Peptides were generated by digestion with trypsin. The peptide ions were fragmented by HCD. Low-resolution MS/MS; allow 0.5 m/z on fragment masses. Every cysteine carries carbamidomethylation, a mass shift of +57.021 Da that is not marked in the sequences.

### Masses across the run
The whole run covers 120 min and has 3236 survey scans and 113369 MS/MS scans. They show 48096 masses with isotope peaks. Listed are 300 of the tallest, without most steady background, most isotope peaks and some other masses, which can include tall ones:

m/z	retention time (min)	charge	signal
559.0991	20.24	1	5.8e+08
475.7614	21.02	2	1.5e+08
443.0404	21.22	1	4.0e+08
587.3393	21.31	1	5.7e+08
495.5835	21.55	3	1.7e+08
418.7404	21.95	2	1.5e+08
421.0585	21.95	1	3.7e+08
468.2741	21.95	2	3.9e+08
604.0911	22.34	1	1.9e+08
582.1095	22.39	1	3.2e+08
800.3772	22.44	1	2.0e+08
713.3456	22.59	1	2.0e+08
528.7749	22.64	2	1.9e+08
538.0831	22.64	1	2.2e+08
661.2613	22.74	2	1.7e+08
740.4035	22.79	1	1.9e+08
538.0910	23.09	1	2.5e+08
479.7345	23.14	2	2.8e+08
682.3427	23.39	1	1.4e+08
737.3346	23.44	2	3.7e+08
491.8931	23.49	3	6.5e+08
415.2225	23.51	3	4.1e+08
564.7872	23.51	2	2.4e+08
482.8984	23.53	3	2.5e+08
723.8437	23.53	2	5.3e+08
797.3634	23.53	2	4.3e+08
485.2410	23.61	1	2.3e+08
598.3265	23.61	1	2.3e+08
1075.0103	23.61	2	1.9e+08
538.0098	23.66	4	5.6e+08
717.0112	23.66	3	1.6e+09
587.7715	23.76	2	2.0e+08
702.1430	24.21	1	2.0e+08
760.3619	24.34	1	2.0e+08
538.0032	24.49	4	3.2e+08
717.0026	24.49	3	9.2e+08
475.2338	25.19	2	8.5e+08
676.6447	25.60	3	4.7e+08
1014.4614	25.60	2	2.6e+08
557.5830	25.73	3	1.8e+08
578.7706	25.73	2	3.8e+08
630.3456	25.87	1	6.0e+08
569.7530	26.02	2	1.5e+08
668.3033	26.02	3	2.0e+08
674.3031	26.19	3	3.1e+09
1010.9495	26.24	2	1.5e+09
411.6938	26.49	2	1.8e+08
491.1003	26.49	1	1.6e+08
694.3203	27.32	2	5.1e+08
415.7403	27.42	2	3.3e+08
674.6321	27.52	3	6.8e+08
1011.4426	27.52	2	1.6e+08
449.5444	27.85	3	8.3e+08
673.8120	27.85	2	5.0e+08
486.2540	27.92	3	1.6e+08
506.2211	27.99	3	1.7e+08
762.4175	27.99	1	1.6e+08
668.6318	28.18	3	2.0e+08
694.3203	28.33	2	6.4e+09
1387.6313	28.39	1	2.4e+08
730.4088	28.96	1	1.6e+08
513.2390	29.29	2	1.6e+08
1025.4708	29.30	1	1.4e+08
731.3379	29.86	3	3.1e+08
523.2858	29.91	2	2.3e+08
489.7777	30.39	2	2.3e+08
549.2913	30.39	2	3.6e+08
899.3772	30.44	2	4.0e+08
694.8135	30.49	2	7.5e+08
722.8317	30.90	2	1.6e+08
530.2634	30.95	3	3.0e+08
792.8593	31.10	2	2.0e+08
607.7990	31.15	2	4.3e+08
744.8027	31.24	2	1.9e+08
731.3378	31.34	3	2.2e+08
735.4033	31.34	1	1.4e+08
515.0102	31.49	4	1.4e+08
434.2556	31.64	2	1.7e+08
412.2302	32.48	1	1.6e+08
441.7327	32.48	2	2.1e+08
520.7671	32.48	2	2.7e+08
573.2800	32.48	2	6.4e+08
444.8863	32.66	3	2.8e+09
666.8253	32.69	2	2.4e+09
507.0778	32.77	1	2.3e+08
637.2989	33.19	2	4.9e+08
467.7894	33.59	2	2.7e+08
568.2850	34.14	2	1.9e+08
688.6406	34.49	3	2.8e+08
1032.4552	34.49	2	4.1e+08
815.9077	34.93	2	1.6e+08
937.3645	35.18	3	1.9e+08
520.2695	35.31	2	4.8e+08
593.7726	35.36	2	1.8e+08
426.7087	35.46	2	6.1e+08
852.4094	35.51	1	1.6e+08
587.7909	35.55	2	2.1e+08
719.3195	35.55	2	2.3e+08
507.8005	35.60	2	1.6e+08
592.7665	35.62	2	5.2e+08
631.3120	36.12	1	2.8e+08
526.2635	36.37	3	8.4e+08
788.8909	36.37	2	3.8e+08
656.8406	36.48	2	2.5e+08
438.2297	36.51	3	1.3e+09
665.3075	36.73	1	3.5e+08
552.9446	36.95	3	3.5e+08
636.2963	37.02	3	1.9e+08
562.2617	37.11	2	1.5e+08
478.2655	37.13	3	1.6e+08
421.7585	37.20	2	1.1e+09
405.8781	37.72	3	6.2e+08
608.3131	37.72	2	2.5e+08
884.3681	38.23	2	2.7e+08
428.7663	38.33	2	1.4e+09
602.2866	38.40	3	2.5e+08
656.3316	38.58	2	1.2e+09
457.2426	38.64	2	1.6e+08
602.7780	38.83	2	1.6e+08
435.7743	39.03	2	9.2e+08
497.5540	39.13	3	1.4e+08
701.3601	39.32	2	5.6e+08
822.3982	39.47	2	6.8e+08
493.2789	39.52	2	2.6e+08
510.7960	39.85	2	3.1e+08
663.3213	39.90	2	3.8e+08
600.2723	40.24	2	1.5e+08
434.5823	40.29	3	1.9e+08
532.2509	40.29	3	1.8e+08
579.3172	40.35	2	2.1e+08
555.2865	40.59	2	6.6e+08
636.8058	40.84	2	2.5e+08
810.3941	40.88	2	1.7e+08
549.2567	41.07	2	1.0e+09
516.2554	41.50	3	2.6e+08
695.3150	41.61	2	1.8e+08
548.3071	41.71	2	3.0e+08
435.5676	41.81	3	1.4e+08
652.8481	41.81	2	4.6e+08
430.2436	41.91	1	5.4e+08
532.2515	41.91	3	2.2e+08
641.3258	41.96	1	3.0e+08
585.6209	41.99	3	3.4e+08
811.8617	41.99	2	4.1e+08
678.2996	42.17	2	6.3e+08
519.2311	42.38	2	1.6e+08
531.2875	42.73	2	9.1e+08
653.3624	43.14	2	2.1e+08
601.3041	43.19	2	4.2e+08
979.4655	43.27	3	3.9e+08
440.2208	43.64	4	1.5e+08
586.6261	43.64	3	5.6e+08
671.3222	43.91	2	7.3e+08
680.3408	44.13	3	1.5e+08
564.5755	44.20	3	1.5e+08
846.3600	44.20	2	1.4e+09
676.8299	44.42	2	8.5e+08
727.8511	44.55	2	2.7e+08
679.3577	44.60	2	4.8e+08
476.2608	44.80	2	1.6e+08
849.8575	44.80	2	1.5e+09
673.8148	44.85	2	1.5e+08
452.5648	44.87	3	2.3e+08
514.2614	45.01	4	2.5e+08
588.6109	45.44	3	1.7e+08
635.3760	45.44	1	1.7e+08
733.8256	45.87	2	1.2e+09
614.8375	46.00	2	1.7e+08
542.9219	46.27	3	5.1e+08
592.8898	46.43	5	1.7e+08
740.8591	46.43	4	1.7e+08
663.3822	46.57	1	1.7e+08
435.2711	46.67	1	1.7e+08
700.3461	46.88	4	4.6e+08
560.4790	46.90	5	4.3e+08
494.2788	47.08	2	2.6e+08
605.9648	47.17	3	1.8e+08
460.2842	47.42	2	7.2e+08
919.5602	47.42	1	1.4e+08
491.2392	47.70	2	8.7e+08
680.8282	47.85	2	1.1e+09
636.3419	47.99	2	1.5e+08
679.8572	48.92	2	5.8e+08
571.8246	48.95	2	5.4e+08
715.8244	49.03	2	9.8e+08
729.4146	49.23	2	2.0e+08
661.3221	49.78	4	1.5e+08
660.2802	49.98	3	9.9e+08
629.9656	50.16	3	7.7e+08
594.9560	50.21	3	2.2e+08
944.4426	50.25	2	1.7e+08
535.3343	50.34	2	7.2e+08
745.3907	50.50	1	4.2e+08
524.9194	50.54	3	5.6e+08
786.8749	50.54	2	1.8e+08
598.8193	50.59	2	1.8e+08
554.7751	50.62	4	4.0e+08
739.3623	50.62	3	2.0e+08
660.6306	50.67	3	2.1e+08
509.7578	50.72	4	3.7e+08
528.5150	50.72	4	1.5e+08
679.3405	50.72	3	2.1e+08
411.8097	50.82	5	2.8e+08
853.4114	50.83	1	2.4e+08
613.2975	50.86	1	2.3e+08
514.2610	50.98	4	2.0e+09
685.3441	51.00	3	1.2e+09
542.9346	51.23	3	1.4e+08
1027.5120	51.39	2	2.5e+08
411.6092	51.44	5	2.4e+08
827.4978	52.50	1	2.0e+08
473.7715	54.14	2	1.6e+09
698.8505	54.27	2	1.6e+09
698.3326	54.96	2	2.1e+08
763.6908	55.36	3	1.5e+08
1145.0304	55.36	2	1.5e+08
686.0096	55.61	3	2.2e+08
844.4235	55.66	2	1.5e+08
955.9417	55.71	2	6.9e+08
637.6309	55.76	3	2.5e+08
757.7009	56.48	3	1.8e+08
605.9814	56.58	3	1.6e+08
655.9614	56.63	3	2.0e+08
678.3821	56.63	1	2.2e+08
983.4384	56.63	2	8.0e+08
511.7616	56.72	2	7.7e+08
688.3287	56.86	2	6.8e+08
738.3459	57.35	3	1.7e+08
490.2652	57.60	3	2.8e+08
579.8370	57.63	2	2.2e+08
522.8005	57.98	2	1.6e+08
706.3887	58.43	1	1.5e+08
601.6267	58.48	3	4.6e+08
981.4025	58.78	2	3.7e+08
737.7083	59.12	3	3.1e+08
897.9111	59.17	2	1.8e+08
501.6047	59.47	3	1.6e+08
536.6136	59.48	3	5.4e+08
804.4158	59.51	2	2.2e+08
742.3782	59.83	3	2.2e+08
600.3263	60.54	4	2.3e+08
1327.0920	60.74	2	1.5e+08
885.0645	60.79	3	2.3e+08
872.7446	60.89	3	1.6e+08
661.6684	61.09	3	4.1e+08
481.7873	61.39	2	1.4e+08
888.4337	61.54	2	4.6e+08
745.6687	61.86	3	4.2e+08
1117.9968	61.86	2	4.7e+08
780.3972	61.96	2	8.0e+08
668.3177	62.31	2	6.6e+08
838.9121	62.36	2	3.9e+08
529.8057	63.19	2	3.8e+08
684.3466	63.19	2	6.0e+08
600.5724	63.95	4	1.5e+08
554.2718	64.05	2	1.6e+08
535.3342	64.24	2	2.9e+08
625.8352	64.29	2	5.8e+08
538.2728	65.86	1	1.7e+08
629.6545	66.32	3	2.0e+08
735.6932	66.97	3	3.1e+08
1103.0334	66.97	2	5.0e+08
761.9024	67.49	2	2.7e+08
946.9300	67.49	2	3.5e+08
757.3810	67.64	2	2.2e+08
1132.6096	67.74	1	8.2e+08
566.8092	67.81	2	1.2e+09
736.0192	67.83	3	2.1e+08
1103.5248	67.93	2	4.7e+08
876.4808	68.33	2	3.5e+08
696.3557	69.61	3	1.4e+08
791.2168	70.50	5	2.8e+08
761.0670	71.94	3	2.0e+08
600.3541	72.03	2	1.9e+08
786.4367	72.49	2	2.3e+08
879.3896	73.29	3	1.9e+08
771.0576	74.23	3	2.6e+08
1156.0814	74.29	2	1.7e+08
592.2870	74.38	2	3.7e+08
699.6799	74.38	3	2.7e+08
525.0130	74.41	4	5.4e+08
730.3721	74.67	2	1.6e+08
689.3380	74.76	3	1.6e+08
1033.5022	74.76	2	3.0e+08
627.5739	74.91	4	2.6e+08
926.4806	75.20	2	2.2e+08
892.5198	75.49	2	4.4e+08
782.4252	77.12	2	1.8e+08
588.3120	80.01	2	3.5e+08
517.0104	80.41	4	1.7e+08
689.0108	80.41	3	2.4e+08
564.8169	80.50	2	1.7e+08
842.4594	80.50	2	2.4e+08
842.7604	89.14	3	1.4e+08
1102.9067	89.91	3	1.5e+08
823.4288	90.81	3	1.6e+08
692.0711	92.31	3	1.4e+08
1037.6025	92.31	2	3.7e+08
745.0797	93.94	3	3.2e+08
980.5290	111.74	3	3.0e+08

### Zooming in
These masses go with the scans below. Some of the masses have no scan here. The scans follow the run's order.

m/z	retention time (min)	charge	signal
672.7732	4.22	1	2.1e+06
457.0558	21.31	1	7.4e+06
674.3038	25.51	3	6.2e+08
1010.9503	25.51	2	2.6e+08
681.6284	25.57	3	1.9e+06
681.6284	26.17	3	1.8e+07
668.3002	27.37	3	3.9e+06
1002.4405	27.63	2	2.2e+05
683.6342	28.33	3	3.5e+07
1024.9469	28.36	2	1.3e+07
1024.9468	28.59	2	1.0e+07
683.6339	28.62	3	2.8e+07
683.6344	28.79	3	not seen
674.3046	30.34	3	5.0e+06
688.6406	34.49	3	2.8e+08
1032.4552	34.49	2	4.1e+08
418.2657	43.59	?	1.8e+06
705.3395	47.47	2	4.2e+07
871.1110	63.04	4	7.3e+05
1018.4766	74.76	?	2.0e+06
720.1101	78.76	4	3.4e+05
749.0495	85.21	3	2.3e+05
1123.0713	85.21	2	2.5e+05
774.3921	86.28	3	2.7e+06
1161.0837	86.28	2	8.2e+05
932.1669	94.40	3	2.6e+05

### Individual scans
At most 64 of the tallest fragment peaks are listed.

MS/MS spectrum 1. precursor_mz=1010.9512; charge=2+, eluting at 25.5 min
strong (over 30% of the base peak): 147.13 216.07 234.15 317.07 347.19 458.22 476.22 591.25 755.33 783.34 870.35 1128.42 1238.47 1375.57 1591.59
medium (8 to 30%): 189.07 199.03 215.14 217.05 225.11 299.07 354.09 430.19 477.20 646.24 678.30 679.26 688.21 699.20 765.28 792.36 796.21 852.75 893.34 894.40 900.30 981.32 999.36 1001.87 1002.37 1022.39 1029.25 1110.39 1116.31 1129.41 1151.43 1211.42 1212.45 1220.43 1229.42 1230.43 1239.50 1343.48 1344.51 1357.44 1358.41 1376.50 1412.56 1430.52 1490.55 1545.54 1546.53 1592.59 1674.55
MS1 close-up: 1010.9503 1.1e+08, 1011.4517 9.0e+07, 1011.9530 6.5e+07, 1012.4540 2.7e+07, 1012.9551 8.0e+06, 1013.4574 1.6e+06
Annotation: y1 +K at 147.13, y2 +S at 234.15, y3 +L at 347.19, y4 +E at 476.22, y5 +D at 591.25, y6 +S at 678.30, y7 +N at 792.36, y8 +T at 893.34, y9 +E at 1022.39, y10 +E at 1151.43, y11 +S at 1238.47, y12 +H at 1375.57, y12++ at 688.21, y13 +D at 1490.55, y14 +T at 1591.59, y14++ at 796.21, y15++ +L at 852.75, b2 +TS at 189.07, b3 +Q at 317.07, b4 +L at 430.19, b6 +TD at 646.24, b7 +H at 783.34, b8 +S at 870.35, b9 +E at 999.36, b10 +E at 1128.42, b11 +T at 1229.42, b12 +N at 1343.48, b13 +S at 1430.52, b14 +D at 1545.54, b15 +E at 1674.55, y2-H2O at 216.07, y4-H2O at 458.22, y11-H2O at 1220.43, y12-H2O at 1357.44, b3-H2O at 299.07, b7-H2O at 765.28, b9-H2O at 981.32, b10-H2O at 1110.39, b11-H2O at 1211.42, b13-H2O at 1412.56, a7 at 755.33, precursor-H2O++ at 1001.87, y4 iso1 at 477.20, y6 iso1 at 679.26, y8 iso1 at 894.40, b10 iso1 at 1129.41, b11 iso1 at 1230.43, y11 iso1 at 1239.50, b12 iso1 at 1344.51, y12 iso1 at 1376.50, b14 iso1 at 1546.53, y14 iso1 at 1592.59
Putative peptide: TSQLTDHSEETNSDELSK
Conf.: confident, 99%
Other possibilities: -

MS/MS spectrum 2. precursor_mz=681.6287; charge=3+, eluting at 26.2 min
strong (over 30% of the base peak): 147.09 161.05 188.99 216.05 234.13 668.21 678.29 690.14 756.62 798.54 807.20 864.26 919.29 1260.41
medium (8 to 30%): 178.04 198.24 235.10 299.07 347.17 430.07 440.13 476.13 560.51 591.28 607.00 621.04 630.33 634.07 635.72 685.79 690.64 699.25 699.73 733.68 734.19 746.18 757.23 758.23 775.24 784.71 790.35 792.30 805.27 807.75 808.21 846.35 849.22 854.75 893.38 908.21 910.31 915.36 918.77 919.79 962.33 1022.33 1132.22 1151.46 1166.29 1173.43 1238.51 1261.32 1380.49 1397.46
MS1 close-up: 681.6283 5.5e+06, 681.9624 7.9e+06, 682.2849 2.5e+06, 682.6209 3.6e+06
Against scan 1, this peptide measures about 21.98 Da heavier. The peaks in common include scan 1's y1, y2, y3, y4, y5, y6, y7 and y8. Shifted by that mass, divided by the ion's charge: that scan's y10 to 1173.43, y11 to 1260.41, y12 to 1397.46, y12++ to 699.25, y14++ to 807.20.
Annotation: y1 +K at 147.09, y2 +S at 234.13, y3 +L at 347.17, y4 +E at 476.13, y5 +D at 591.28, y6 +S at 678.29, y7 +N at 792.30, y8 +T at 893.38, y10 +EE[Cation:Na] at 1173.43, y11 +S at 1260.41, y12 +H at 1397.46, y12++ at 699.25, y13++ +D at 756.62, y14++ +T at 807.20, y15++ +L at 864.26, b2 +TS at 188.99, b4 +QL at 430.07, b14++ at 784.71, b15++ +E at 849.22, y12-NH3 at 1380.49, y17-H2O++ at 962.33, b3-H2O at 299.07, a2 at 161.05, y2-H2O or b4++ at 216.05, b14-H2O++ or y7-NH3 at 775.24, y11 iso1 at 1261.32
Putative peptide: TSQLTDHSEETNSDELSK with a sodium ion in place of a proton (+21.982 Da); the site is not settled
Conf.: probable, 90%
Other possibilities: -

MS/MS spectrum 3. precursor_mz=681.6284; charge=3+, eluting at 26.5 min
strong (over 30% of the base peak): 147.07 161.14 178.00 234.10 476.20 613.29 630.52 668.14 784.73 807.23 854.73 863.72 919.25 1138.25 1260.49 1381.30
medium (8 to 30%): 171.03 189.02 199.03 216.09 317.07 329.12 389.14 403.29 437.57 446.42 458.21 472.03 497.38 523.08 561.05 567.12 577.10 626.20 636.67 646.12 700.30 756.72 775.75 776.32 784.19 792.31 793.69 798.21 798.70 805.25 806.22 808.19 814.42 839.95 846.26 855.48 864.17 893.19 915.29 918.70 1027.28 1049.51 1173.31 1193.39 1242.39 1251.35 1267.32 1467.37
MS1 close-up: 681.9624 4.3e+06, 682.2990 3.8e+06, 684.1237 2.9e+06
Same precursor as scan 2 and at about the same time. A modification may sit on another residue here, which would move the fragments between the two sites. Recurring here: that scan's b14++, y1, y2, y4, y10, y11, y13++ and y14++.
Annotation: y1 +K at 147.07, y2 +S at 234.10, y4 +EL at 476.20, y5 +D[Cation:Na] at 613.29, y6 +S at 700.30, y7 +N at 814.42, y8 +T at 915.29, y9++ +E at 523.08, y10 +E at 1173.31, y11 +S at 1260.49, y11++ at 630.52, y13++ +DH at 756.72, y14++ +T at 807.23, y15++ +L at 863.72, b2 +TS at 189.02, b3 +Q at 317.07, b6 +LTD at 646.12, b14++ at 784.73, y2-H2O at 216.09, y3-H2O at 329.12, b2-H2O at 171.03, b15-H2O++ at 839.95, a2 at 161.14, y4-H2O or y8++ at 458.21, b14-NH3++ or b14-H2O++ at 775.75
Putative peptide: TSQLTDHSEETNSDELSK plus a sodium ion in place of a proton (+21.982 Da), site not determined
Conf.: probable, 90%
Other possibilities: -

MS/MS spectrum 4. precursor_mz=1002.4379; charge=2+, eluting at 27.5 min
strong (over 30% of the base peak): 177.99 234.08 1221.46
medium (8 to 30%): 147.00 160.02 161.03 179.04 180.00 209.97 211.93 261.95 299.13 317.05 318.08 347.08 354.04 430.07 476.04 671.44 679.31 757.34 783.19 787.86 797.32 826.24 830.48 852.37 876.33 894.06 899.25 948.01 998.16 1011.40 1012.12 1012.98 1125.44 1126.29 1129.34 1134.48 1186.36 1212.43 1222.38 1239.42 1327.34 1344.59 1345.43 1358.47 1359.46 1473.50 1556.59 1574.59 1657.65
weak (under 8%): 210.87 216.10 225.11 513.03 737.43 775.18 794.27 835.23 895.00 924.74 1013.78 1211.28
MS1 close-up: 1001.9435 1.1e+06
Compared with scan 1, the neutral mass is about 17.03 Da lighter. The peaks in common include that scan's b3, b4, b7, y1, y2, y3 and y4. Shifted by that mass: scan 1's b15 to 1657.65, y7 to 775.18, y8 to 876.33, y10 to 1134.48, y11 to 1221.46.
Annotation: y1 +K at 147.00, y2 +S at 234.08, y3 +L at 347.08, y4 +E at 476.04, y7 +N[Ammonia-loss]SD at 775.18, y8 +T at 876.33, y10 +EE at 1134.48, y11 +S at 1221.46, y12 +H at 1358.47, y13 +D at 1473.50, y13++ at 737.43, y14 +T at 1574.59, y14++ at 787.86, b3 +TSQ at 317.05, b4 +L at 430.07, b7 +TDH at 783.19, b15 at 1657.65, y2-H2O at 216.10, y7-H2O at 757.34, y14-H2O at 1556.59, y15-H2O++ at 835.23, b3-H2O at 299.13, b8-H2O at 852.37, b11-NH3 at 1212.43, y11 iso1 at 1222.38, y12 iso1 at 1359.46
Putative peptide: TSQLTDHSEETN[Ammonia-loss]SDELSK
Conf.: likely, 70%
Other possibilities: none of these (unlikely, 30%)

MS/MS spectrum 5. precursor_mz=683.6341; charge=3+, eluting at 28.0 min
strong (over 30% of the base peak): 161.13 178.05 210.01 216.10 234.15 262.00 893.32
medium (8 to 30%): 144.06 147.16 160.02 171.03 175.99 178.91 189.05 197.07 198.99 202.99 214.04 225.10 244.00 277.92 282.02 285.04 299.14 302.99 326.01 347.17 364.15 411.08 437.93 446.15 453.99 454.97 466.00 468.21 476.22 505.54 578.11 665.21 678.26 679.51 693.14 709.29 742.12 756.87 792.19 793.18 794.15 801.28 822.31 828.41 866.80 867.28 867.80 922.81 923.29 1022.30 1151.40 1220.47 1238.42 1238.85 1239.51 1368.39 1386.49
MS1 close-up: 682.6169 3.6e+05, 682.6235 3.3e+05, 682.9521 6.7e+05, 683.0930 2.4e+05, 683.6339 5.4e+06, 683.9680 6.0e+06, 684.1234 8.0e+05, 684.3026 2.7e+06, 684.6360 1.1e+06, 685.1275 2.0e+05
Against scan 1, the neutral mass is about 27.99 Da heavier. Recurring here: that scan's y3, y4, y6, y7, y8, y9, y10 and y11. Shifted by that mass, divided by the ion's charge: that scan's y15++ to 866.80.
Annotation: y1 +K at 147.16, y2 +S at 234.15, y3 +L at 347.17, y4 +E at 476.22, y6 +SD at 678.26, y7 +N at 792.19, y8 +T at 893.32, y9 +E at 1022.30, y10 +E at 1151.40, y11 +S at 1238.42, y15++ at 866.80, b2 +TS at 189.05, y11-H2O at 1220.47, y14-H2O++ at 801.28, b2-H2O at 171.03, b3-H2O at 299.14, a2 at 161.13, y2-H2O or b4++ at 216.10, y7 iso1 at 793.18
Putative peptide: TSQLT[Formyl]DHSEETNSDELSK
Conf.: likely, 70%
Other possibilities: TSQLTDHS[Formyl]EETNSDELSK (unlikely, 10%); none of these (unlikely, 20%)
The fragments leave the site open.

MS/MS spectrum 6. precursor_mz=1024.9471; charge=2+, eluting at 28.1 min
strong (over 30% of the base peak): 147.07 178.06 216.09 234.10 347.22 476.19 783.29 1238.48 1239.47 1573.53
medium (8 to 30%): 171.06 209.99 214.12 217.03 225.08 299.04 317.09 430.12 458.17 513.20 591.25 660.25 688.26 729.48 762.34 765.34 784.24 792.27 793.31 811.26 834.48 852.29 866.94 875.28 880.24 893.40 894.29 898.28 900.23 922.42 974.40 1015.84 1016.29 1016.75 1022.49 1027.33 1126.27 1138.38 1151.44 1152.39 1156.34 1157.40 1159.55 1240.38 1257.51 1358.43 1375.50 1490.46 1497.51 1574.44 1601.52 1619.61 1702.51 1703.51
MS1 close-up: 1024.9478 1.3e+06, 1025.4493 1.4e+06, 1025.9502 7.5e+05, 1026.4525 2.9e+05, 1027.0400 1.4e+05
Compared with scan 1, the neutral mass is about 27.99 Da heavier. Recurring here: that scan's y7, y8, y9, y10, y11, y12, y12++ and y13. Shifted by that mass: that scan's b7 to 811.26, b8 to 898.28, b9 to 1027.33, b10 to 1156.34, b11 to 1257.51.
Annotation: y1 +K at 147.07, y2 +S at 234.10, y3 +L at 347.22, y4 +E at 476.19, y5 +D at 591.25, y7 +NS at 792.27, y8 +T at 893.40, y9 +E at 1022.49, y10 +E at 1151.44, y11 +S at 1238.48, y12 +H at 1375.50, y12++ at 688.26, y13 +D at 1490.46, y14 +T[Formyl] at 1619.61, y15++ +L at 866.94, y17++ +SQ at 974.40, b3 +TSQ at 317.09, b4 +L at 430.12, b7 +T[Formyl]DH at 811.26, b8 +S at 898.28, b9 +E at 1027.33, b10 +E at 1156.34, b11 +T at 1257.51, b14 +NSD at 1573.53, b15 +E at 1702.51, y2-H2O at 216.09, y4-H2O at 458.17, y6-H2O at 660.25, y8-H2O at 875.28, b2-H2O at 171.06, b3-H2O at 299.04, b8-H2O at 880.24, b10-H2O at 1138.38, a7 at 783.29, precursor-H2O++ at 1015.84, y8 iso1 at 894.29, y10 iso1 at 1152.39, y11 iso1 at 1239.47, b14 iso1 at 1574.44, b15 iso1 at 1703.51
Putative peptide: TSQLT[Formyl]DHSEETNSDELSK
Conf.: probable, 85%
Other possibilities: none of these (unlikely, 15%)

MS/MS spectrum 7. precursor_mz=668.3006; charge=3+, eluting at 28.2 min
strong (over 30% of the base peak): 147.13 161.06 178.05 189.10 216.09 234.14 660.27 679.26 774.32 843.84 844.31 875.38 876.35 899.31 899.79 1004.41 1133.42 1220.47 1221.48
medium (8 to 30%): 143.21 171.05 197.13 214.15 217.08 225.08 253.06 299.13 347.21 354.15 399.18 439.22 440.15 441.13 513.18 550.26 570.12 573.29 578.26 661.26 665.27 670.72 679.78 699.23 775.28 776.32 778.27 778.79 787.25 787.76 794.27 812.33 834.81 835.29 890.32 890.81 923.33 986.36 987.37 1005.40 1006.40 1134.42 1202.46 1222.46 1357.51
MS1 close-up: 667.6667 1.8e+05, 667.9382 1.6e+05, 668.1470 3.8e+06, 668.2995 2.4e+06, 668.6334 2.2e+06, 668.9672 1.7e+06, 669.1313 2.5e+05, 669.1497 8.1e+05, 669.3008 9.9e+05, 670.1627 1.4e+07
Annotation: y1 +K at 147.13, y2 +S at 234.14, y3 +L at 347.21, y5 +D[Dehydrated]E at 573.29, y6 +S at 660.27, y7 +N at 774.32, y8 +T at 875.38, y9 +E at 1004.41, y10 +E at 1133.42, y11 +S at 1220.47, y12 +H at 1357.51, y12++ at 679.26, y14++ +TD at 787.25, y15++ +L at 843.84, b2 +TS at 189.10, y9-NH3 at 987.37, y11-H2O at 1202.46, y14-H2O++ at 778.27, y15-H2O++ at 834.81, b2-H2O at 171.05, b3-H2O at 299.13, b5-H2O at 513.18, a2 at 161.06, y2-H2O or b4++ at 216.09, y6 iso1 at 661.26, y7 iso1 at 775.28, y8 iso1 at 876.35, y9 iso1 at 1005.40, y10 iso1 at 1134.42, y11 iso1 at 1221.48
Putative peptide: TSQLTDHSEETNSD[Dehydrated]ELSK
Conf.: possible, 40%
Other possibilities: TSQLTDHSEETNSDE[Dehydrated]LSK (possible, 40%); none of these (unlikely, 20%)
The fragments leave the site open.

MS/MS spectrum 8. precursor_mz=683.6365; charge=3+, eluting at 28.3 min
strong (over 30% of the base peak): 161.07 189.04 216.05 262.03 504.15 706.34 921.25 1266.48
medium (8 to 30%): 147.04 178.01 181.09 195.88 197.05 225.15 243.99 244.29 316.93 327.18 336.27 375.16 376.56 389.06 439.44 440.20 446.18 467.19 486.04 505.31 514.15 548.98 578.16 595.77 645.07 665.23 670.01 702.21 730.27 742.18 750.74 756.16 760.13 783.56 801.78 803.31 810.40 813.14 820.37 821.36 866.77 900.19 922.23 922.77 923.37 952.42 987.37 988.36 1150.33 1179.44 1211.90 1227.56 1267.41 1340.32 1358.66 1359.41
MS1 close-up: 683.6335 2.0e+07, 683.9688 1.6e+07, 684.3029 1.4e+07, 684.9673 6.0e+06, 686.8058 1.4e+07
Against scan 1, the neutral mass is about 28.00 Da heavier. Recurring here: that scan's b2 and y1. Moved by the same mass: that scan's y2 to 262.03, y3 to 375.16, y4 to 504.15, y6 to 706.34, y7 to 820.37.
Annotation: y1 +K at 147.04, y2 +S[Formyl] at 262.03, y3 +L at 375.16, y4 +E at 504.15, y6 +SD at 706.34, y7 +N at 820.37, y8 +T at 921.25, y10 +EE at 1179.44, y11 +S at 1266.48, y12++ +H at 702.21, y14++ +TD at 810.40, y15++ +L at 866.77, b2 +TS at 189.04, y7-NH3 at 803.31, b5-NH3 at 514.15, a2 at 161.07, y4 iso1 at 505.31, y8 iso1 at 922.23, y11 iso1 at 1267.41
Putative peptide: TSQLTDHSEETNSDELS[Formyl]K
Conf.: probable, 90%
Other possibilities: -

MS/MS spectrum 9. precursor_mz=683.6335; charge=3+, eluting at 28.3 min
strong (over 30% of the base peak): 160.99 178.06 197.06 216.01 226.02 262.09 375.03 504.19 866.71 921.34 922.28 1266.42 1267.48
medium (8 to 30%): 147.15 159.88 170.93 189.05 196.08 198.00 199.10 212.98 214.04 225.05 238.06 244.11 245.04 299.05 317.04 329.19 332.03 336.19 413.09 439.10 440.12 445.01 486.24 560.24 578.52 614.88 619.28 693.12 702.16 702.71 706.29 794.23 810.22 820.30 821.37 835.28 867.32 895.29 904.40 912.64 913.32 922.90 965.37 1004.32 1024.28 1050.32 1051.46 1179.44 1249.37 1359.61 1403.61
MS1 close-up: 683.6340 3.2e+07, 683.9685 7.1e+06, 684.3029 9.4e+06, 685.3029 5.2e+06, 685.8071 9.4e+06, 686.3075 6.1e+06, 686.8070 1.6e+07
The same neutral mass as scan 6, at another charge and at about the same time. A modification may sit on another residue here, which would move the fragments between the two sites. Recurring here: scan 6's b3, y1 and y15++.
Annotation: y1 +K at 147.15, y2 +S[Formyl] at 262.09, y3 +L at 375.03, y4 +E at 504.19, y5 +D at 619.28, y6 +S at 706.29, y7 +N at 820.30, y8 +T at 921.34, y9 +E at 1050.32, y10 +E at 1179.44, y11 +S at 1266.42, y12 +H at 1403.61, y12++ at 702.71, y14++ +TD at 810.22, y15++ +L at 866.71, y15+++ at 578.52, b2 +TS at 189.05, b3 +Q at 317.04, y2-H2O at 244.11, y4-H2O at 486.24, y17-H2O++ at 965.37, b2-H2O at 170.93, b3-H2O at 299.05, b4-NH3 at 413.09, a2 at 160.99, y9 iso1 at 1051.46, y11 iso1 at 1267.48
Putative peptide: TSQLTDHSEETNSDELS[Formyl]K
Conf.: probable, 90%
Other possibilities: -

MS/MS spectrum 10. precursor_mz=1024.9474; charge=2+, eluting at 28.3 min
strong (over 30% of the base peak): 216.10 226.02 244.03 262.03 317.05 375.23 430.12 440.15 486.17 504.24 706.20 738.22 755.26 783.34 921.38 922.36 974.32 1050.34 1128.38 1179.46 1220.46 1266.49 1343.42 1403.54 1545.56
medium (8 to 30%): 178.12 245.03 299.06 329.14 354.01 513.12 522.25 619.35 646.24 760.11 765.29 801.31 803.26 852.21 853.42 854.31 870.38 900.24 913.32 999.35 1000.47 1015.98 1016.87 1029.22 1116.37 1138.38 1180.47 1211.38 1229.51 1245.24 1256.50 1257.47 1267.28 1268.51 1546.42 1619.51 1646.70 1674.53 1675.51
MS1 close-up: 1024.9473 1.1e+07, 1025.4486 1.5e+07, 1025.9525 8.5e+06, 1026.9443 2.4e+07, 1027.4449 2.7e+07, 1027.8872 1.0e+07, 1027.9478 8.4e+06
The same precursor as scan 6 and at about the same time. A modification may sit on another residue here, which would move the fragments between the two sites. Recurring here: that scan's b3, b4, y14 and y17++.
Annotation: y2 +S[Formyl]K at 262.03, y3 +L at 375.23, y4 +E at 504.24, y5 +D at 619.35, y6 +S at 706.20, y8 +TN at 921.38, y9 +E at 1050.34, y10 +E at 1179.46, y11 +S at 1266.49, y12 +H at 1403.54, y14 +TD at 1619.51, y17++ +SQL at 974.32, b3 +TSQ at 317.05, b4 +L at 430.12, b6 +TD at 646.24, b7 +H at 783.34, b8 +S at 870.38, b9 +E at 999.35, b10 +E at 1128.38, b11 +T at 1229.51, b12 +N at 1343.42, b14 +SD at 1545.56, b15 +E at 1674.53, y2-H2O at 244.03, y4-H2O at 486.17, y7-NH3 at 803.26, y14-H2O++ at 801.31, b3-H2O at 299.06, b5-H2O at 513.12, b7-H2O at 765.29, b8-H2O at 852.21, b8-NH3 at 853.42, b11-H2O at 1211.38, a7 at 755.26, precursor-H2O++ at 1015.98, y8 iso1 at 922.36, y10 iso1 at 1180.47, b14 iso1 at 1546.42, b15 iso1 at 1675.51
Putative peptide: TSQLTDHSEETNSDELS[Formyl]K
Conf.: probable, 90%
Other possibilities: -

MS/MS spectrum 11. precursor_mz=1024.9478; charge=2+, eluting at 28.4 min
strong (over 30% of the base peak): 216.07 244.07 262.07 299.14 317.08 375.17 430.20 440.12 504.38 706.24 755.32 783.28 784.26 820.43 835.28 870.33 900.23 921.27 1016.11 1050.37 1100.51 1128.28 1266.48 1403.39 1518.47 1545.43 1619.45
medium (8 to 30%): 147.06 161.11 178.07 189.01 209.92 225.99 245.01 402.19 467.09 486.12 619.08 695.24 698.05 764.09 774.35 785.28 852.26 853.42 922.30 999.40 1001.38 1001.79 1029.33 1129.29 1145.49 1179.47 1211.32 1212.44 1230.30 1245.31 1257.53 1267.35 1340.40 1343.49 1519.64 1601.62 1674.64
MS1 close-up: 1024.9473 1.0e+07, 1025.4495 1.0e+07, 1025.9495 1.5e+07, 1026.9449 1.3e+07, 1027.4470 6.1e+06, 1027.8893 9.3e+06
The same precursor as scan 10 and at about the same time. Shared peaks include scan 10's y5, y6, y8, y9, y10, y11, y12 and y14.
Annotation: y1 +K at 147.06, y2 +S[Formyl] at 262.07, y3 +L at 375.17, y4 +E at 504.38, y5 +D at 619.08, y6 +S at 706.24, y7 +N at 820.43, y8 +T at 921.27, y9 +E at 1050.37, y10 +E at 1179.47, y11 +S at 1266.48, y12 +H at 1403.39, y13 +D at 1518.47, y14 +T at 1619.45, b2 +TS at 189.01, b3 +Q at 317.08, b4 +L at 430.20, b7 +TDH at 783.28, b8 +S at 870.33, b9 +E at 999.40, b10 +E at 1128.28, b12 +TN at 1343.49, b14 +SD at 1545.43, b15 +E at 1674.64, y4-H2O at 486.12, y14-H2O at 1601.62, b3-H2O at 299.14, b8-H2O at 852.26, b8-NH3 at 853.42, b11-H2O at 1211.32, a2 at 161.11, a4 at 402.19, a7 at 755.32, precursor-H2O++ at 1016.11, y8 iso1 at 922.30, b10 iso1 at 1129.29, y11 iso1 at 1267.35, y13 iso1 at 1519.64
Putative peptide: TSQLTDHSEETNSDELS[Formyl]K
Conf.: probable, 90%
Other possibilities: -

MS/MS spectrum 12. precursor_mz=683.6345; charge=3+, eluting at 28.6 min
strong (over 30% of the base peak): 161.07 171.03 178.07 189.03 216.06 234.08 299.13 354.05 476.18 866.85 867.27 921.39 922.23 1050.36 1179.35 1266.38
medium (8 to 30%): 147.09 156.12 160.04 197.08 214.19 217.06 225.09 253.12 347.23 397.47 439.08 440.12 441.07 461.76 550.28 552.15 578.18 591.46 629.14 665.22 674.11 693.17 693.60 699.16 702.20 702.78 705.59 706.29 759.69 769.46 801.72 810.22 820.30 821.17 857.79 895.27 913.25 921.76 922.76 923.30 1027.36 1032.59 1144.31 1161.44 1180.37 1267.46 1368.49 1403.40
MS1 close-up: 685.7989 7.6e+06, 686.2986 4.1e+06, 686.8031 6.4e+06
The same neutral mass as scan 11, in a different charge state and at about the same time. A modification may sit on another residue here, which would move the fragments between the two sites. Shared peaks include that scan's y1, y6, y7, y8, y9, y10, y11 and y12.
Annotation: y1 +K at 147.09, y2 +S at 234.08, y3 +L at 347.23, y4 +E at 476.18, y6 +S[Formyl]D at 706.29, y7 +N at 820.30, y8 +T at 921.39, y9 +E at 1050.36, y10 +E at 1179.35, y11 +S at 1266.38, y12 +H at 1403.40, y12++ at 702.20, y13++ +D at 759.69, y14++ +T at 810.22, y15++ +L at 866.85, b2 +TS at 189.03, y10-H2O at 1161.44, y15-H2O++ at 857.79, b2-H2O at 171.03, b3-H2O at 299.13, b6-NH3 at 629.14, a2 at 161.07, y2-H2O or b4++ at 216.06, y7 iso1 at 821.17, y10 iso1 at 1180.37, y11 iso1 at 1267.46
Putative peptide: TSQLTDHSEETNS[Formyl]DELSK
Conf.: probable, 90%
Other possibilities: -

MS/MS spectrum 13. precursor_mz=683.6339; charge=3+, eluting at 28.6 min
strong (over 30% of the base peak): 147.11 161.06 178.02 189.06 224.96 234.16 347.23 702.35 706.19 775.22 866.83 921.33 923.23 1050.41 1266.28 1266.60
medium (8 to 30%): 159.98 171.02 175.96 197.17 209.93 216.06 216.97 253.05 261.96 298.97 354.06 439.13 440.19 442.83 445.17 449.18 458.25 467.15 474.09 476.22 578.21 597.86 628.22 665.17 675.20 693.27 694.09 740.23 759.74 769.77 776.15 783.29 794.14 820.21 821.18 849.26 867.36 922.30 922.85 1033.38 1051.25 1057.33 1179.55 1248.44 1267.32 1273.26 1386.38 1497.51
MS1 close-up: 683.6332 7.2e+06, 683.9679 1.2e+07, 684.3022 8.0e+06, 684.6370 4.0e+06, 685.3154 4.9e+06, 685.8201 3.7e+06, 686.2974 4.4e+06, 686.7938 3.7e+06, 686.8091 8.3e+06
The same neutral mass as scan 6, at another charge and at about the same time. A modification may sit on another residue here, which would move the fragments between the two sites. The peaks in common include scan 6's y1, y2, y3, y4 and y15++.
Annotation: y1 +K at 147.11, y2 +S at 234.16, y3 +L at 347.23, y4 +E at 476.22, y6 +S[Formyl]D at 706.19, y7 +N at 820.21, y8 +T at 921.33, y9 +E at 1050.41, y10 +E at 1179.55, y11 +S at 1266.60, y12++ +H at 702.35, y13++ +D at 759.74, y15++ +LT at 866.83, y15+++ at 578.21, b2 +TS at 189.06, b7 at 783.29, y2-H2O at 216.06, y4-H2O at 458.25, y9-NH3 at 1033.38, y11-H2O at 1248.44, y12-H2O++ at 693.27, b2-H2O at 171.02, b6-H2O at 628.22, a2 at 161.06, y8 iso1 at 922.30, y9 iso1 at 1051.25
Putative peptide: TSQLTDHSEETNS[Formyl]DELSK
Conf.: probable, 85%
Other possibilities: none of these (unlikely, 15%)

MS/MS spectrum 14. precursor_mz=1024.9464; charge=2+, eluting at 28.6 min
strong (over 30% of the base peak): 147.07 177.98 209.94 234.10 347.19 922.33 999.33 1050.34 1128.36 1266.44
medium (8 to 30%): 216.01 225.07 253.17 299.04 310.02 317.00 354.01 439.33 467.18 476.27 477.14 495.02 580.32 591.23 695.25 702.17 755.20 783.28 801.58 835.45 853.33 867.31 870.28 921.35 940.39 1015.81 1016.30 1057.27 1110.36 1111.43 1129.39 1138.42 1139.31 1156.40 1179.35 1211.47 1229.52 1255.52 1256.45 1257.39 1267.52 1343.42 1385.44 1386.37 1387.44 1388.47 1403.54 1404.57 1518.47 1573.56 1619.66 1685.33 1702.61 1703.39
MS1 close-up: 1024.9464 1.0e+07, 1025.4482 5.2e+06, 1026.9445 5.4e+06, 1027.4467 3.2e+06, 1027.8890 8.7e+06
Same neutral mass as scan 9, in a different charge state and at about the same time. A modification may sit on another residue here, which would move the fragments between the two sites. The peaks in common include scan 9's b3, y1, y8, y9, y10, y11 and y12.
Annotation: y1 +K at 147.07, y2 +S at 234.10, y3 +L at 347.19, y4 +E at 476.27, y5 +D at 591.23, y8 +TNS[Formyl] at 921.35, y9 +E at 1050.34, y10 +E at 1179.35, y11 +S at 1266.44, y12 +H at 1403.54, y12++ at 702.17, y13 +D at 1518.47, y14 +T at 1619.66, y15++ +L at 867.31, b3 +TSQ at 317.00, b7 at 783.28, b8 +S at 870.28, b9 +E at 999.33, b10 +E at 1128.36, b11 +T at 1229.52, b12 +N at 1343.42, b14 +S[Formyl]D at 1573.56, b15 +E at 1702.61, y2-H2O at 216.01, b3-H2O at 299.04, b8-NH3 at 853.33, b10-H2O at 1110.36, b11-H2O at 1211.47, a7 at 755.20, precursor-H2O++ at 1015.81, b10-H2O iso1 at 1111.43, b10 iso1 at 1129.39, y11 iso1 at 1267.52, y12 iso1 at 1404.57
Putative peptide: TSQLTDHSEETNS[Formyl]DELSK
Conf.: likely, 70%
Other possibilities: TSQLTDHSEET[Formyl]NSDELSK (unlikely, 20%)
The fragments leave the site open.

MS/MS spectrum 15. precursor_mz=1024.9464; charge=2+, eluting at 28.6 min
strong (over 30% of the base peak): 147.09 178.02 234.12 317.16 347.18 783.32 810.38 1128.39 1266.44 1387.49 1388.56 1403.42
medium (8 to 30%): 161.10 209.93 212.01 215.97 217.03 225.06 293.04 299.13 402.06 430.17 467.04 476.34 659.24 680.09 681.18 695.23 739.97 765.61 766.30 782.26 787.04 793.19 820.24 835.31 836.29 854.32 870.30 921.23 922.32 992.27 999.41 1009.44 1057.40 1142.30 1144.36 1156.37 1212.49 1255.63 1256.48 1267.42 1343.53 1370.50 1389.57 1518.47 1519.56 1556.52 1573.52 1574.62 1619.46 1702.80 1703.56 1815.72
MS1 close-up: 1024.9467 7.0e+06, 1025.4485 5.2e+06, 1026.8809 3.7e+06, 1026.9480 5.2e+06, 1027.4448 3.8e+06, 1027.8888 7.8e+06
Same neutral mass as scan 9, in a different charge state and at about the same time. A modification may sit on another residue here, which would move the fragments between the two sites. Shared peaks include that scan's b3, y1, y7, y8, y11, y12 and y14++.
Annotation: y1 +K at 147.09, y2 +S at 234.12, y3 +L at 347.18, y4 +E at 476.34, y7 +NS[Formyl]D at 820.24, y8 +T at 921.23, y11 +SEE at 1266.44, y12 +H at 1403.42, y13 +D at 1518.47, y14++ +T at 810.38, b3 +TSQ at 317.16, b4 +L at 430.17, b7 +TDH at 783.32, b8 +S at 870.30, b9 +E at 999.41, b10 +E at 1128.39, b12 +TN at 1343.53, b14 +S[Formyl]D at 1573.52, b16 +EL at 1815.72, b3-H2O at 299.13, b7-NH3 at 766.30, b11-NH3 at 1212.49, b14-NH3 at 1556.52, a2 at 161.10, y11 iso1 at 1267.42, y13 iso1 at 1519.56, b14 iso1 at 1574.62
Putative peptide: TSQLTDHSEETNS[Formyl]DELSK
Conf.: likely, 80%
Other possibilities: TSQLTDHSEET[Formyl]NSDELSK (unlikely, 5%); none of these (unlikely, 15%)
The fragments leave the site open.

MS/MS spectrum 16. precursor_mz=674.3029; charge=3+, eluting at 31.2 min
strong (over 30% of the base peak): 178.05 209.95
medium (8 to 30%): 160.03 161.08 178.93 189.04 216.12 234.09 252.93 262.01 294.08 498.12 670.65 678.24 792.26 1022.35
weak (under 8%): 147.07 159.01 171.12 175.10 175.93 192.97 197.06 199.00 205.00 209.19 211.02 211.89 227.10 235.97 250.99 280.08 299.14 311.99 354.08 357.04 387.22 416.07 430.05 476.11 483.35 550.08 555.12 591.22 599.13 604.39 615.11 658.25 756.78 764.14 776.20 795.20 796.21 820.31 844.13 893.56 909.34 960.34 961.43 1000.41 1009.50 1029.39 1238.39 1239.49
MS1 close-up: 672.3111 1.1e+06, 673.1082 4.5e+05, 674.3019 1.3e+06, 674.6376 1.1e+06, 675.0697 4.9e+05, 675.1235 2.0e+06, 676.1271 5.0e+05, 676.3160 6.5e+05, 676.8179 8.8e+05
Same neutral mass as scan 1, at another charge, but 6 min later. The peaks in common include that scan's y2, y4, y5, y6, y7, y9, y11 and y14++.
Annotation: y1 +K at 147.07, y2 +S at 234.09, y4 +EL at 476.11, y5 +D at 591.22, y6 +S at 678.24, y7 +N at 792.26, y9 +ET at 1022.35, y11 +SE at 1238.39, y14++ +TDH at 796.21, y17++ +SQL at 960.34, b2 +TS at 189.04, b4 +QL at 430.05, b11++ at 615.11, b3-H2O at 299.14, a2 at 161.08
Putative peptide: TSQLTDHSEETNSDELSK
Conf.: confident, 99%
Other possibilities: -

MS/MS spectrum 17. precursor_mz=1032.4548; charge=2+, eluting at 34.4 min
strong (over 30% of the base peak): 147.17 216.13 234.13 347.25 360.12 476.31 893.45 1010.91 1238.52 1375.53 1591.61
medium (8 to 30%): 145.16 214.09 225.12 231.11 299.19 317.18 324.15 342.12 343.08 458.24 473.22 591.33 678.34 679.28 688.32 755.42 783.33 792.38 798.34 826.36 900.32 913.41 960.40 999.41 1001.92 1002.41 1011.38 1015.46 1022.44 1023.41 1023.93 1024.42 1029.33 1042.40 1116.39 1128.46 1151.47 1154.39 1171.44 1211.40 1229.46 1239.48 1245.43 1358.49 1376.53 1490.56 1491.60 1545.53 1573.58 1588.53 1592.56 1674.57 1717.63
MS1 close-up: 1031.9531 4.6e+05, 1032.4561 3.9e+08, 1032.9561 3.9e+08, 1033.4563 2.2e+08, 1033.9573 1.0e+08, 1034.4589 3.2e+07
Relative to scan 1, the neutral mass is about 43.01 Da heavier. The peaks in common include scan 1's y8, y9, y10, y11, y12, y12++, y13 and y14. Shifted by that mass: scan 1's b3 to 360.12, b4 to 473.22, b7 to 826.36, b8 to 913.41, b9 to 1042.40.
Annotation: y1 +K at 147.17, y2 +S at 234.13, y3 +L at 347.25, y4 +E at 476.31, y5 +D at 591.33, y6 +S at 678.34, y7 +N at 792.38, y8 +T at 893.45, y9 +E at 1022.44, y10 +E at 1151.47, y11 +S at 1238.52, y12 +H at 1375.53, y12++ at 688.32, y13 +D at 1490.56, y14 +T at 1591.61, y17++ +SQL at 960.40, b1 +[Carbamyl]-T at 145.16, b3 +SQ at 360.12, b4 +L at 473.22, b7 +TDH at 826.36, b8 +S at 913.41, b9 +E at 1042.40, b10 +E at 1171.44, b14 at 1588.53, b15 +E at 1717.63, y2-H2O at 216.13, y4-H2O at 458.24, b2-H2O at 214.09, b3-H2O at 342.12, b9-H2O at 1024.42, b10-NH3 at 1154.39, a7 at 798.34, y12-NH3 or a12 at 1358.49, y11 iso1 at 1239.48, y12 iso1 at 1376.53, y13 iso1 at 1491.60, y14 iso1 at 1592.56
Putative peptide: [Carbamyl]-TSQLTDHSEETNSDELSK
Conf.: probable, 85%
Other possibilities: none of these (unlikely, 15%)

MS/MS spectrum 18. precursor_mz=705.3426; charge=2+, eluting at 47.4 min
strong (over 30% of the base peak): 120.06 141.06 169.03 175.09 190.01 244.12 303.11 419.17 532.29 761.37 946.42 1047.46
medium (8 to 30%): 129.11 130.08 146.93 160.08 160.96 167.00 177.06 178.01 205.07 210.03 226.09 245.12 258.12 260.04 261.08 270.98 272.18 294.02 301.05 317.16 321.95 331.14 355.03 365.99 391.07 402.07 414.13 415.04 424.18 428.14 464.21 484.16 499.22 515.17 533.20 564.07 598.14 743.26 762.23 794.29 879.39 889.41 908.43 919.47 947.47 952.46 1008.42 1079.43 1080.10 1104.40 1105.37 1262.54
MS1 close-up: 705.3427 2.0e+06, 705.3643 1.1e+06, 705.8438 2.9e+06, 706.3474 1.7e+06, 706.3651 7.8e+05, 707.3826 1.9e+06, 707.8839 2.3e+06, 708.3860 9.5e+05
Annotation: y1 +R at 175.09, y3 +PF at 419.17, y4 +I at 532.29, y7 +GGD at 761.37, y8 +Q at 889.41, y9 +G at 946.42, y10 +T at 1047.46, y11 +G at 1104.40, y13 +GT at 1262.54, b2 +FG at 205.07, b5 +TGT at 464.21, a2 at 177.06, y4-NH3 or y10-H2O++ at 515.17, y4 iso1 at 533.20, y7 iso1 at 762.23, y9 iso1 at 947.47, y11 iso1 at 1105.37
Putative peptide: FGTGTGQGGDIPFR
Conf.: confident, 99%
Other possibilities: -

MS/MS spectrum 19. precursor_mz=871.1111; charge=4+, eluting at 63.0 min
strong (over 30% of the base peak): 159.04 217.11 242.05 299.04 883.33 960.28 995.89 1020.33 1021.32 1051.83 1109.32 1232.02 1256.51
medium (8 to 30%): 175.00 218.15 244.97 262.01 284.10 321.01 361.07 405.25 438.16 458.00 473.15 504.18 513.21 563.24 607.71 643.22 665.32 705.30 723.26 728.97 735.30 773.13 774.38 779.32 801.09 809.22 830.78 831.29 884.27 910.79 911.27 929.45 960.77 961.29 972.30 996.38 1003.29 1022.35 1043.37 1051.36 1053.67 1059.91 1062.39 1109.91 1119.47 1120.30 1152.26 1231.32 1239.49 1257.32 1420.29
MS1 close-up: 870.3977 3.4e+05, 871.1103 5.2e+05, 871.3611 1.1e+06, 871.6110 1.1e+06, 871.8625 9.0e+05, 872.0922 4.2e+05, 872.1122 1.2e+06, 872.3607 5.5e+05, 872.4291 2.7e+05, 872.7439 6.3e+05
Annotation: y1 +R at 175.00, y5 at 563.24, y6 +C at 723.26, y7 +C at 883.33, y9 +VH at 1119.47, y10 +H at 1256.51, y13++ +CED at 830.78, y14++ +C at 910.79, y14+++ at 607.71, y15++ +V at 960.28, y16++ +A at 995.89, y17++ +Q at 1059.91, y18++ +V at 1109.32, y23++ at 1420.29, y26+++ +GAW at 1051.83, b2 +LQ at 242.05, b6 at 643.22, b15++ at 831.29, y3-H2O at 361.07, y6-H2O at 705.30, y10-NH3 at 1239.49, b9-NH3 or y8-NH3 at 1003.29, y8 or b9 at 1020.33, y20++ or b21++ at 1231.32, imm(W) at 159.04, y7 iso1 at 884.27, y10 iso1 at 1257.32
Putative peptide: LQSGAWGCCPFVQAVCCEDHVHCCPSGFR
Conf.: confident, 99%
Other possibilities: -

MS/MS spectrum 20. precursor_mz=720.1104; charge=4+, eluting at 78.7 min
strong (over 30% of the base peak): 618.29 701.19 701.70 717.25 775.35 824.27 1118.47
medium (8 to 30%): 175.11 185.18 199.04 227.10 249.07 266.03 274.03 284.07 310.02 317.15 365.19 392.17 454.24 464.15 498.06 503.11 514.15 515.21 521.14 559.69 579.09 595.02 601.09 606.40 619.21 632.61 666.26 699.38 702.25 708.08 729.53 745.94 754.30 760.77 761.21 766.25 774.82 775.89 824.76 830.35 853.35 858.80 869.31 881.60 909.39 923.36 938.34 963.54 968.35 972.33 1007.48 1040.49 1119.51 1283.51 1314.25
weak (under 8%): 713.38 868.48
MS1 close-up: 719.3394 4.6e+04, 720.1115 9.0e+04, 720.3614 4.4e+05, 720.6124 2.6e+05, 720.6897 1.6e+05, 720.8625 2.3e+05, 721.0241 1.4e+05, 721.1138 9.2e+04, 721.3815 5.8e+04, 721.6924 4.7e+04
Annotation: y1 +R at 175.11, y3 +GC at 392.17, y4 +E at 521.14, y5 +P at 618.29, y6 +V at 717.25, y7 +L at 830.35, b2 +HQ at 266.03, b3 +V at 365.19, b4 +V at 464.15, b9 at 1118.47, b9++ at 559.69, b12++ +PGE at 701.19, b13++ +F at 775.35, b14++ +V at 824.27, b20+++ at 754.30, b2-NH3 at 249.07, b16-H2O++ at 923.36, y4-H2O or b8++ at 503.11, y5 iso1 at 619.21, b9 iso1 at 1119.51
Putative peptide: HQVVPFHCLPGEFVSEALLVPEGCR
Conf.: confident, 99%
Other possibilities: -

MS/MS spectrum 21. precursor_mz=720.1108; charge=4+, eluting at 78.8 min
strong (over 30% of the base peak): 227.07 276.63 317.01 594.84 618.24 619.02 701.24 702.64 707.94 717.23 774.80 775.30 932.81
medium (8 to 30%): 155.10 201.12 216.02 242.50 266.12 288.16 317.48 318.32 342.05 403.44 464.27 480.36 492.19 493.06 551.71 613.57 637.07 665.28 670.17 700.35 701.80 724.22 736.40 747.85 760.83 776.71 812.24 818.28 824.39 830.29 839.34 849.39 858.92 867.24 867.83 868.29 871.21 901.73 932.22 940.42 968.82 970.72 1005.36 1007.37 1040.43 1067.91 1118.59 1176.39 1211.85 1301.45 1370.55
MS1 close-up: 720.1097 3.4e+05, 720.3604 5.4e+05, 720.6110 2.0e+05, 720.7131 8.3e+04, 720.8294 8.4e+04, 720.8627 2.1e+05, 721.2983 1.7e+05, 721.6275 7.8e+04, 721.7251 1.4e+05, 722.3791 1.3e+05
The same precursor as scan 20 and at about the same time. Shared peaks include that scan's b2, b4, b9, b12++, b14++, y5, y6 and y7.
Annotation: y5 at 618.24, y6 +V at 717.23, y7 +L at 830.29, y12++ at 665.28, y19+++ at 724.22, y24++ at 1370.55, b2 +HQ at 266.12, b4 +VV at 464.27, b8 at 1005.36, b9 +L at 1118.59, b11++ +PG at 637.07, b12++ +E at 701.24, b13++ +F at 774.80, b14++ +V at 824.39, b15++ +S at 867.83, b16++ +E at 932.81, y2-H2O at 317.01, y6-NH3 at 700.35, b15-H2O++ at 858.92
Putative peptide: HQVVPFHCLPGEFVSEALLVPEGCR
Conf.: confident, 99%
Other possibilities: -

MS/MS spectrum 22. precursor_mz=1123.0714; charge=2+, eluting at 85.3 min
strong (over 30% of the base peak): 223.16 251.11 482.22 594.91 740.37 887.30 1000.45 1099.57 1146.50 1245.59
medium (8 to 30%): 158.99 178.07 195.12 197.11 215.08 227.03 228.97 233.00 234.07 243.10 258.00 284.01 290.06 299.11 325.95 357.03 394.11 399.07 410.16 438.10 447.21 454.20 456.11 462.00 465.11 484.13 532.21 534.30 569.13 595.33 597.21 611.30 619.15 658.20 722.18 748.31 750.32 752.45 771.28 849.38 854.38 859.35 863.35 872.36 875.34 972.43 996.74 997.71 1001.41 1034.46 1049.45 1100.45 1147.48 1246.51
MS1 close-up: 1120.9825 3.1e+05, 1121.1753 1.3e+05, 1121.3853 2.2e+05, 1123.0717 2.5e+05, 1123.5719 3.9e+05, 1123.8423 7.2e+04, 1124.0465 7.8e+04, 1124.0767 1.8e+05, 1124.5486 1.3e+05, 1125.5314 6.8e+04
Annotation: y5 at 534.30, y7 +TL at 748.31, y8 +D at 863.35, y9 +W at 1049.45, y10 +P at 1146.50, y11 +V at 1245.59, b2 +HI at 251.11, b4 +TL at 465.11, b6 +CD at 740.37, b7 +F at 887.30, b8 +I at 1000.45, b9 +V at 1099.57, y2-NH3 at 258.00, b2-H2O at 233.00, b6-H2O at 722.18, a2 at 223.16, a5 at 597.21, a7 at 859.35, a8 at 972.43, y4 or b4-H2O at 447.21, imm(W) at 158.99, b8 iso1 at 1001.41, b9 iso1 at 1100.45, y10 iso1 at 1147.48, y11 iso1 at 1246.51
Putative peptide: HITLCDFIVPWDTLSATQK
Conf.: confident, 99%
Other possibilities: -

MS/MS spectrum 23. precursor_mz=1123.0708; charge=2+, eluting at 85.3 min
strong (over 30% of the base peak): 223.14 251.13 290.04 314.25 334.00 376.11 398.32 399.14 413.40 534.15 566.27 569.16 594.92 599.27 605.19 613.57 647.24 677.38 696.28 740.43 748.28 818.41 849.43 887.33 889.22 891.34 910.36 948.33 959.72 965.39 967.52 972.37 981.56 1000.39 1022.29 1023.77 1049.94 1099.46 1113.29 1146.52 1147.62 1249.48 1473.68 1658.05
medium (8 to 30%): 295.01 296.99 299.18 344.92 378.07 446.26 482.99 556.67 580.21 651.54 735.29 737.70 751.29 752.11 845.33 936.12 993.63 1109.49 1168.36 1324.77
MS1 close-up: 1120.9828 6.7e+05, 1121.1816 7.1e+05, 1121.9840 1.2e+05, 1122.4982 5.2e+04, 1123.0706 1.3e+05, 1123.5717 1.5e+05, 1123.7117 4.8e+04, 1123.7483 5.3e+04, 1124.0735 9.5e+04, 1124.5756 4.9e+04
The same precursor as scan 22 and at about the same time. Shared peaks include that scan's b2, b7, b8, b9, y5, y7 and y10.
Annotation: y3 +TQK at 376.11, y5 +SA at 534.15, y6 +L at 647.24, y7 +T at 748.28, y10 +PWD at 1146.52, b2 +HI at 251.13, b7 at 887.33, b8 +I at 1000.39, b9 +V at 1099.46, b18++ at 1049.94, y8-H2O at 845.33, b3-H2O at 334.00, a2 at 223.14, a8 at 972.37
Putative peptide: HITLCDFIVPWDTLSATQK
Conf.: confident, 99%
Other possibilities: -

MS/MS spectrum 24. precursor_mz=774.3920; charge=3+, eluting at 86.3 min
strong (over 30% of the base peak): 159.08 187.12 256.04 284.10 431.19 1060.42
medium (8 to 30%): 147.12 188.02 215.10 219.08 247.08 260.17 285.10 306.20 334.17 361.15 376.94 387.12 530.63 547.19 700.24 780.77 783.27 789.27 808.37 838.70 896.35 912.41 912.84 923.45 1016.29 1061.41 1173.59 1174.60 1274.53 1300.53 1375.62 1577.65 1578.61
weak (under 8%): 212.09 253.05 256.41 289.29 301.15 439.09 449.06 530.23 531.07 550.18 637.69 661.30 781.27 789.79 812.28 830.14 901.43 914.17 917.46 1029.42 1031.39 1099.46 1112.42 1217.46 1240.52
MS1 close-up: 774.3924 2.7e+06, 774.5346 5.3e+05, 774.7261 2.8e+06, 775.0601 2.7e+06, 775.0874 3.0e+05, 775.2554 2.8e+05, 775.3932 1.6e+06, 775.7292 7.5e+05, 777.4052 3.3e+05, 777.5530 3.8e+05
Annotation: y1 +K at 147.12, y2 +I at 260.17, y3 +T at 361.15, y4 +W at 547.19, y5 +N at 661.30, y6 +F at 808.37, y7 +D at 923.45, y8 +H at 1060.42, y8++ at 530.63, y9 +I at 1173.59, y10 +T at 1274.53, y10++ at 637.69, y11 +T at 1375.62, y13 +SD at 1577.65, y13++ at 789.27, y14++ +V at 838.70, y15++ +F at 912.41, b2 +TI at 215.10, b12++ at 700.24, b17++ at 1031.39, y4-NH3 at 530.23, b9-H2O at 1029.42, a2 at 187.12, a3 at 284.10, y13-NH3++ or y13-H2O++ at 780.77, imm(W) at 159.08, y8 iso1 at 1061.41, y9 iso1 at 1174.60, y13 iso1 at 1578.61
Putative peptide: TIPWFVSDTTIHDFNWTIK
Conf.: confident, 99%
Other possibilities: -

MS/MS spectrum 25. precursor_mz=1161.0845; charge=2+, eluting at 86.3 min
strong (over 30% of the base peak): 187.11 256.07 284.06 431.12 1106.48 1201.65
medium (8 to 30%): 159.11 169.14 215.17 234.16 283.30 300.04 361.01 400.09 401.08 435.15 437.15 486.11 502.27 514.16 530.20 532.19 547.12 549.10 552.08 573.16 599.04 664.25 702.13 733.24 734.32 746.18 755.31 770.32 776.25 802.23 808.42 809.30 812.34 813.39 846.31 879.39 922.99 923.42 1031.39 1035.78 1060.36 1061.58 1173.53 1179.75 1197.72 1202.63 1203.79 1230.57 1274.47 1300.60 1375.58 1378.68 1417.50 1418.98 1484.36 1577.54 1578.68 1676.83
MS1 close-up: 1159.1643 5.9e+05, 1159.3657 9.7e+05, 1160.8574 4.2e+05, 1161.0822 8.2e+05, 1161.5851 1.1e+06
The same neutral mass as scan 24, in a different charge state and at about the same time. The peaks in common include scan 24's y4, y6, y7, y8, y9, y10, y11 and y13.
Annotation: y3 +TIK at 361.01, y4 +W at 547.12, y6 +FN at 808.42, y7 +D at 923.42, y8 +H at 1060.36, y9 +I at 1173.53, y10 +T at 1274.47, y11 +T at 1375.58, y13 +SD at 1577.54, y14 +V at 1676.83, b2 +TI at 215.17, y4-NH3 at 530.20, a2 at 187.11, a3 at 284.06, imm(W) at 159.11, y13 iso1 at 1578.68
Putative peptide: TIPWFVSDTTIHDFNWTIK
Conf.: confident, 99%
Other possibilities: -

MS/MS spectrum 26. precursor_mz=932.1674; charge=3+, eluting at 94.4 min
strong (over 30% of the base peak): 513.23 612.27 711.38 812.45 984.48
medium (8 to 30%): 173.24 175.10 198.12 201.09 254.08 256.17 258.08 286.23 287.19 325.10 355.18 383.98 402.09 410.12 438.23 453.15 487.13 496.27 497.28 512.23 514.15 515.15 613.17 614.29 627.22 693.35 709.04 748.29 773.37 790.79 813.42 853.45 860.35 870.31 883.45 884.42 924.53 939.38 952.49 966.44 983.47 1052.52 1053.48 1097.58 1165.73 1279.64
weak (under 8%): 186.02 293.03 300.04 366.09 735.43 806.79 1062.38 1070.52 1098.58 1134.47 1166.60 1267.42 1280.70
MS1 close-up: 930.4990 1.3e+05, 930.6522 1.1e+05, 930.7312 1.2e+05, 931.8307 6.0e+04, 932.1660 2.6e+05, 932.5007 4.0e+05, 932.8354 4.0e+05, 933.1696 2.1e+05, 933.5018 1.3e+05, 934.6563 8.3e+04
Annotation: y1 +R at 175.10, y5 at 513.23, y7 +VV at 711.38, y8 +T at 812.45, y9 +A at 883.45, y10 +T at 984.48, y11 +L at 1097.58, b4 at 287.19, b5 +D at 402.09, b10 at 952.49, b3-H2O at 198.12, b6-H2O at 497.28, y6 or b7 at 612.27, y5 iso1 at 514.15, y8 iso1 at 813.42, y9 iso1 at 884.42, y11 iso1 at 1098.58
Putative peptide: GSAADIPINISETDLSLLTATVVPPSGR
Conf.: probable, 90%
Other possibilities: -

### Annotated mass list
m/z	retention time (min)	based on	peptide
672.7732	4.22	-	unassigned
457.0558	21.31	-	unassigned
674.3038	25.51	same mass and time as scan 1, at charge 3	TSQLTDHSEETNSDELSK
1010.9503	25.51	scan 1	TSQLTDHSEETNSDELSK
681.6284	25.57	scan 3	TSQLTDHSEETNSDELSK with a sodium ion in place of a proton (+21.982 Da); the site is not settled
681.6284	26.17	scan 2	TSQLTDHSEETNSDELSK plus a sodium ion in place of a proton (+21.982 Da), site not determined
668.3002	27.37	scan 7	TSQLTDHSEETNSD[Dehydrated]ELSK (site uncertain)
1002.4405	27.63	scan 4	TSQLTDHSEETN[Ammonia-loss]SDELSK (uncertain)
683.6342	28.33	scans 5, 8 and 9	TSQLTDHSEETNSDELS[Formyl]K
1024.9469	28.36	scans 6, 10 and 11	TSQLTDHSEETNSDELS[Formyl]K
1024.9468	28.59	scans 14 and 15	TSQLTDHSEETNS[Formyl]DELSK (site uncertain)
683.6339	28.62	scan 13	TSQLTDHSEETNS[Formyl]DELSK
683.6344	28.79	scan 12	TSQLTDHSEETNS[Formyl]DELSK
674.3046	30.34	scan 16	TSQLTDHSEETNSDELSK
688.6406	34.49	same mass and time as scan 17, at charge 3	[Carbamyl]-TSQLTDHSEETNSDELSK
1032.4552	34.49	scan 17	[Carbamyl]-TSQLTDHSEETNSDELSK
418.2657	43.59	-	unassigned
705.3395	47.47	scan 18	FGTGTGQGGDIPFR
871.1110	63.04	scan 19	LQSGAWGCCPFVQAVCCEDHVHCCPSGFR
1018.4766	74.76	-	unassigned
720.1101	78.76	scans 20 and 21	HQVVPFHCLPGEFVSEALLVPEGCR
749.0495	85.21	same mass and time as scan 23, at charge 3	HITLCDFIVPWDTLSATQK
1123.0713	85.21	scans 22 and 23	HITLCDFIVPWDTLSATQK
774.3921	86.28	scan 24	TIPWFVSDTTIHDFNWTIK
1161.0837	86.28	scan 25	TIPWFVSDTTIHDFNWTIK
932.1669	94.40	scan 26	GSAADIPINISETDLSLLTATVVPPSGR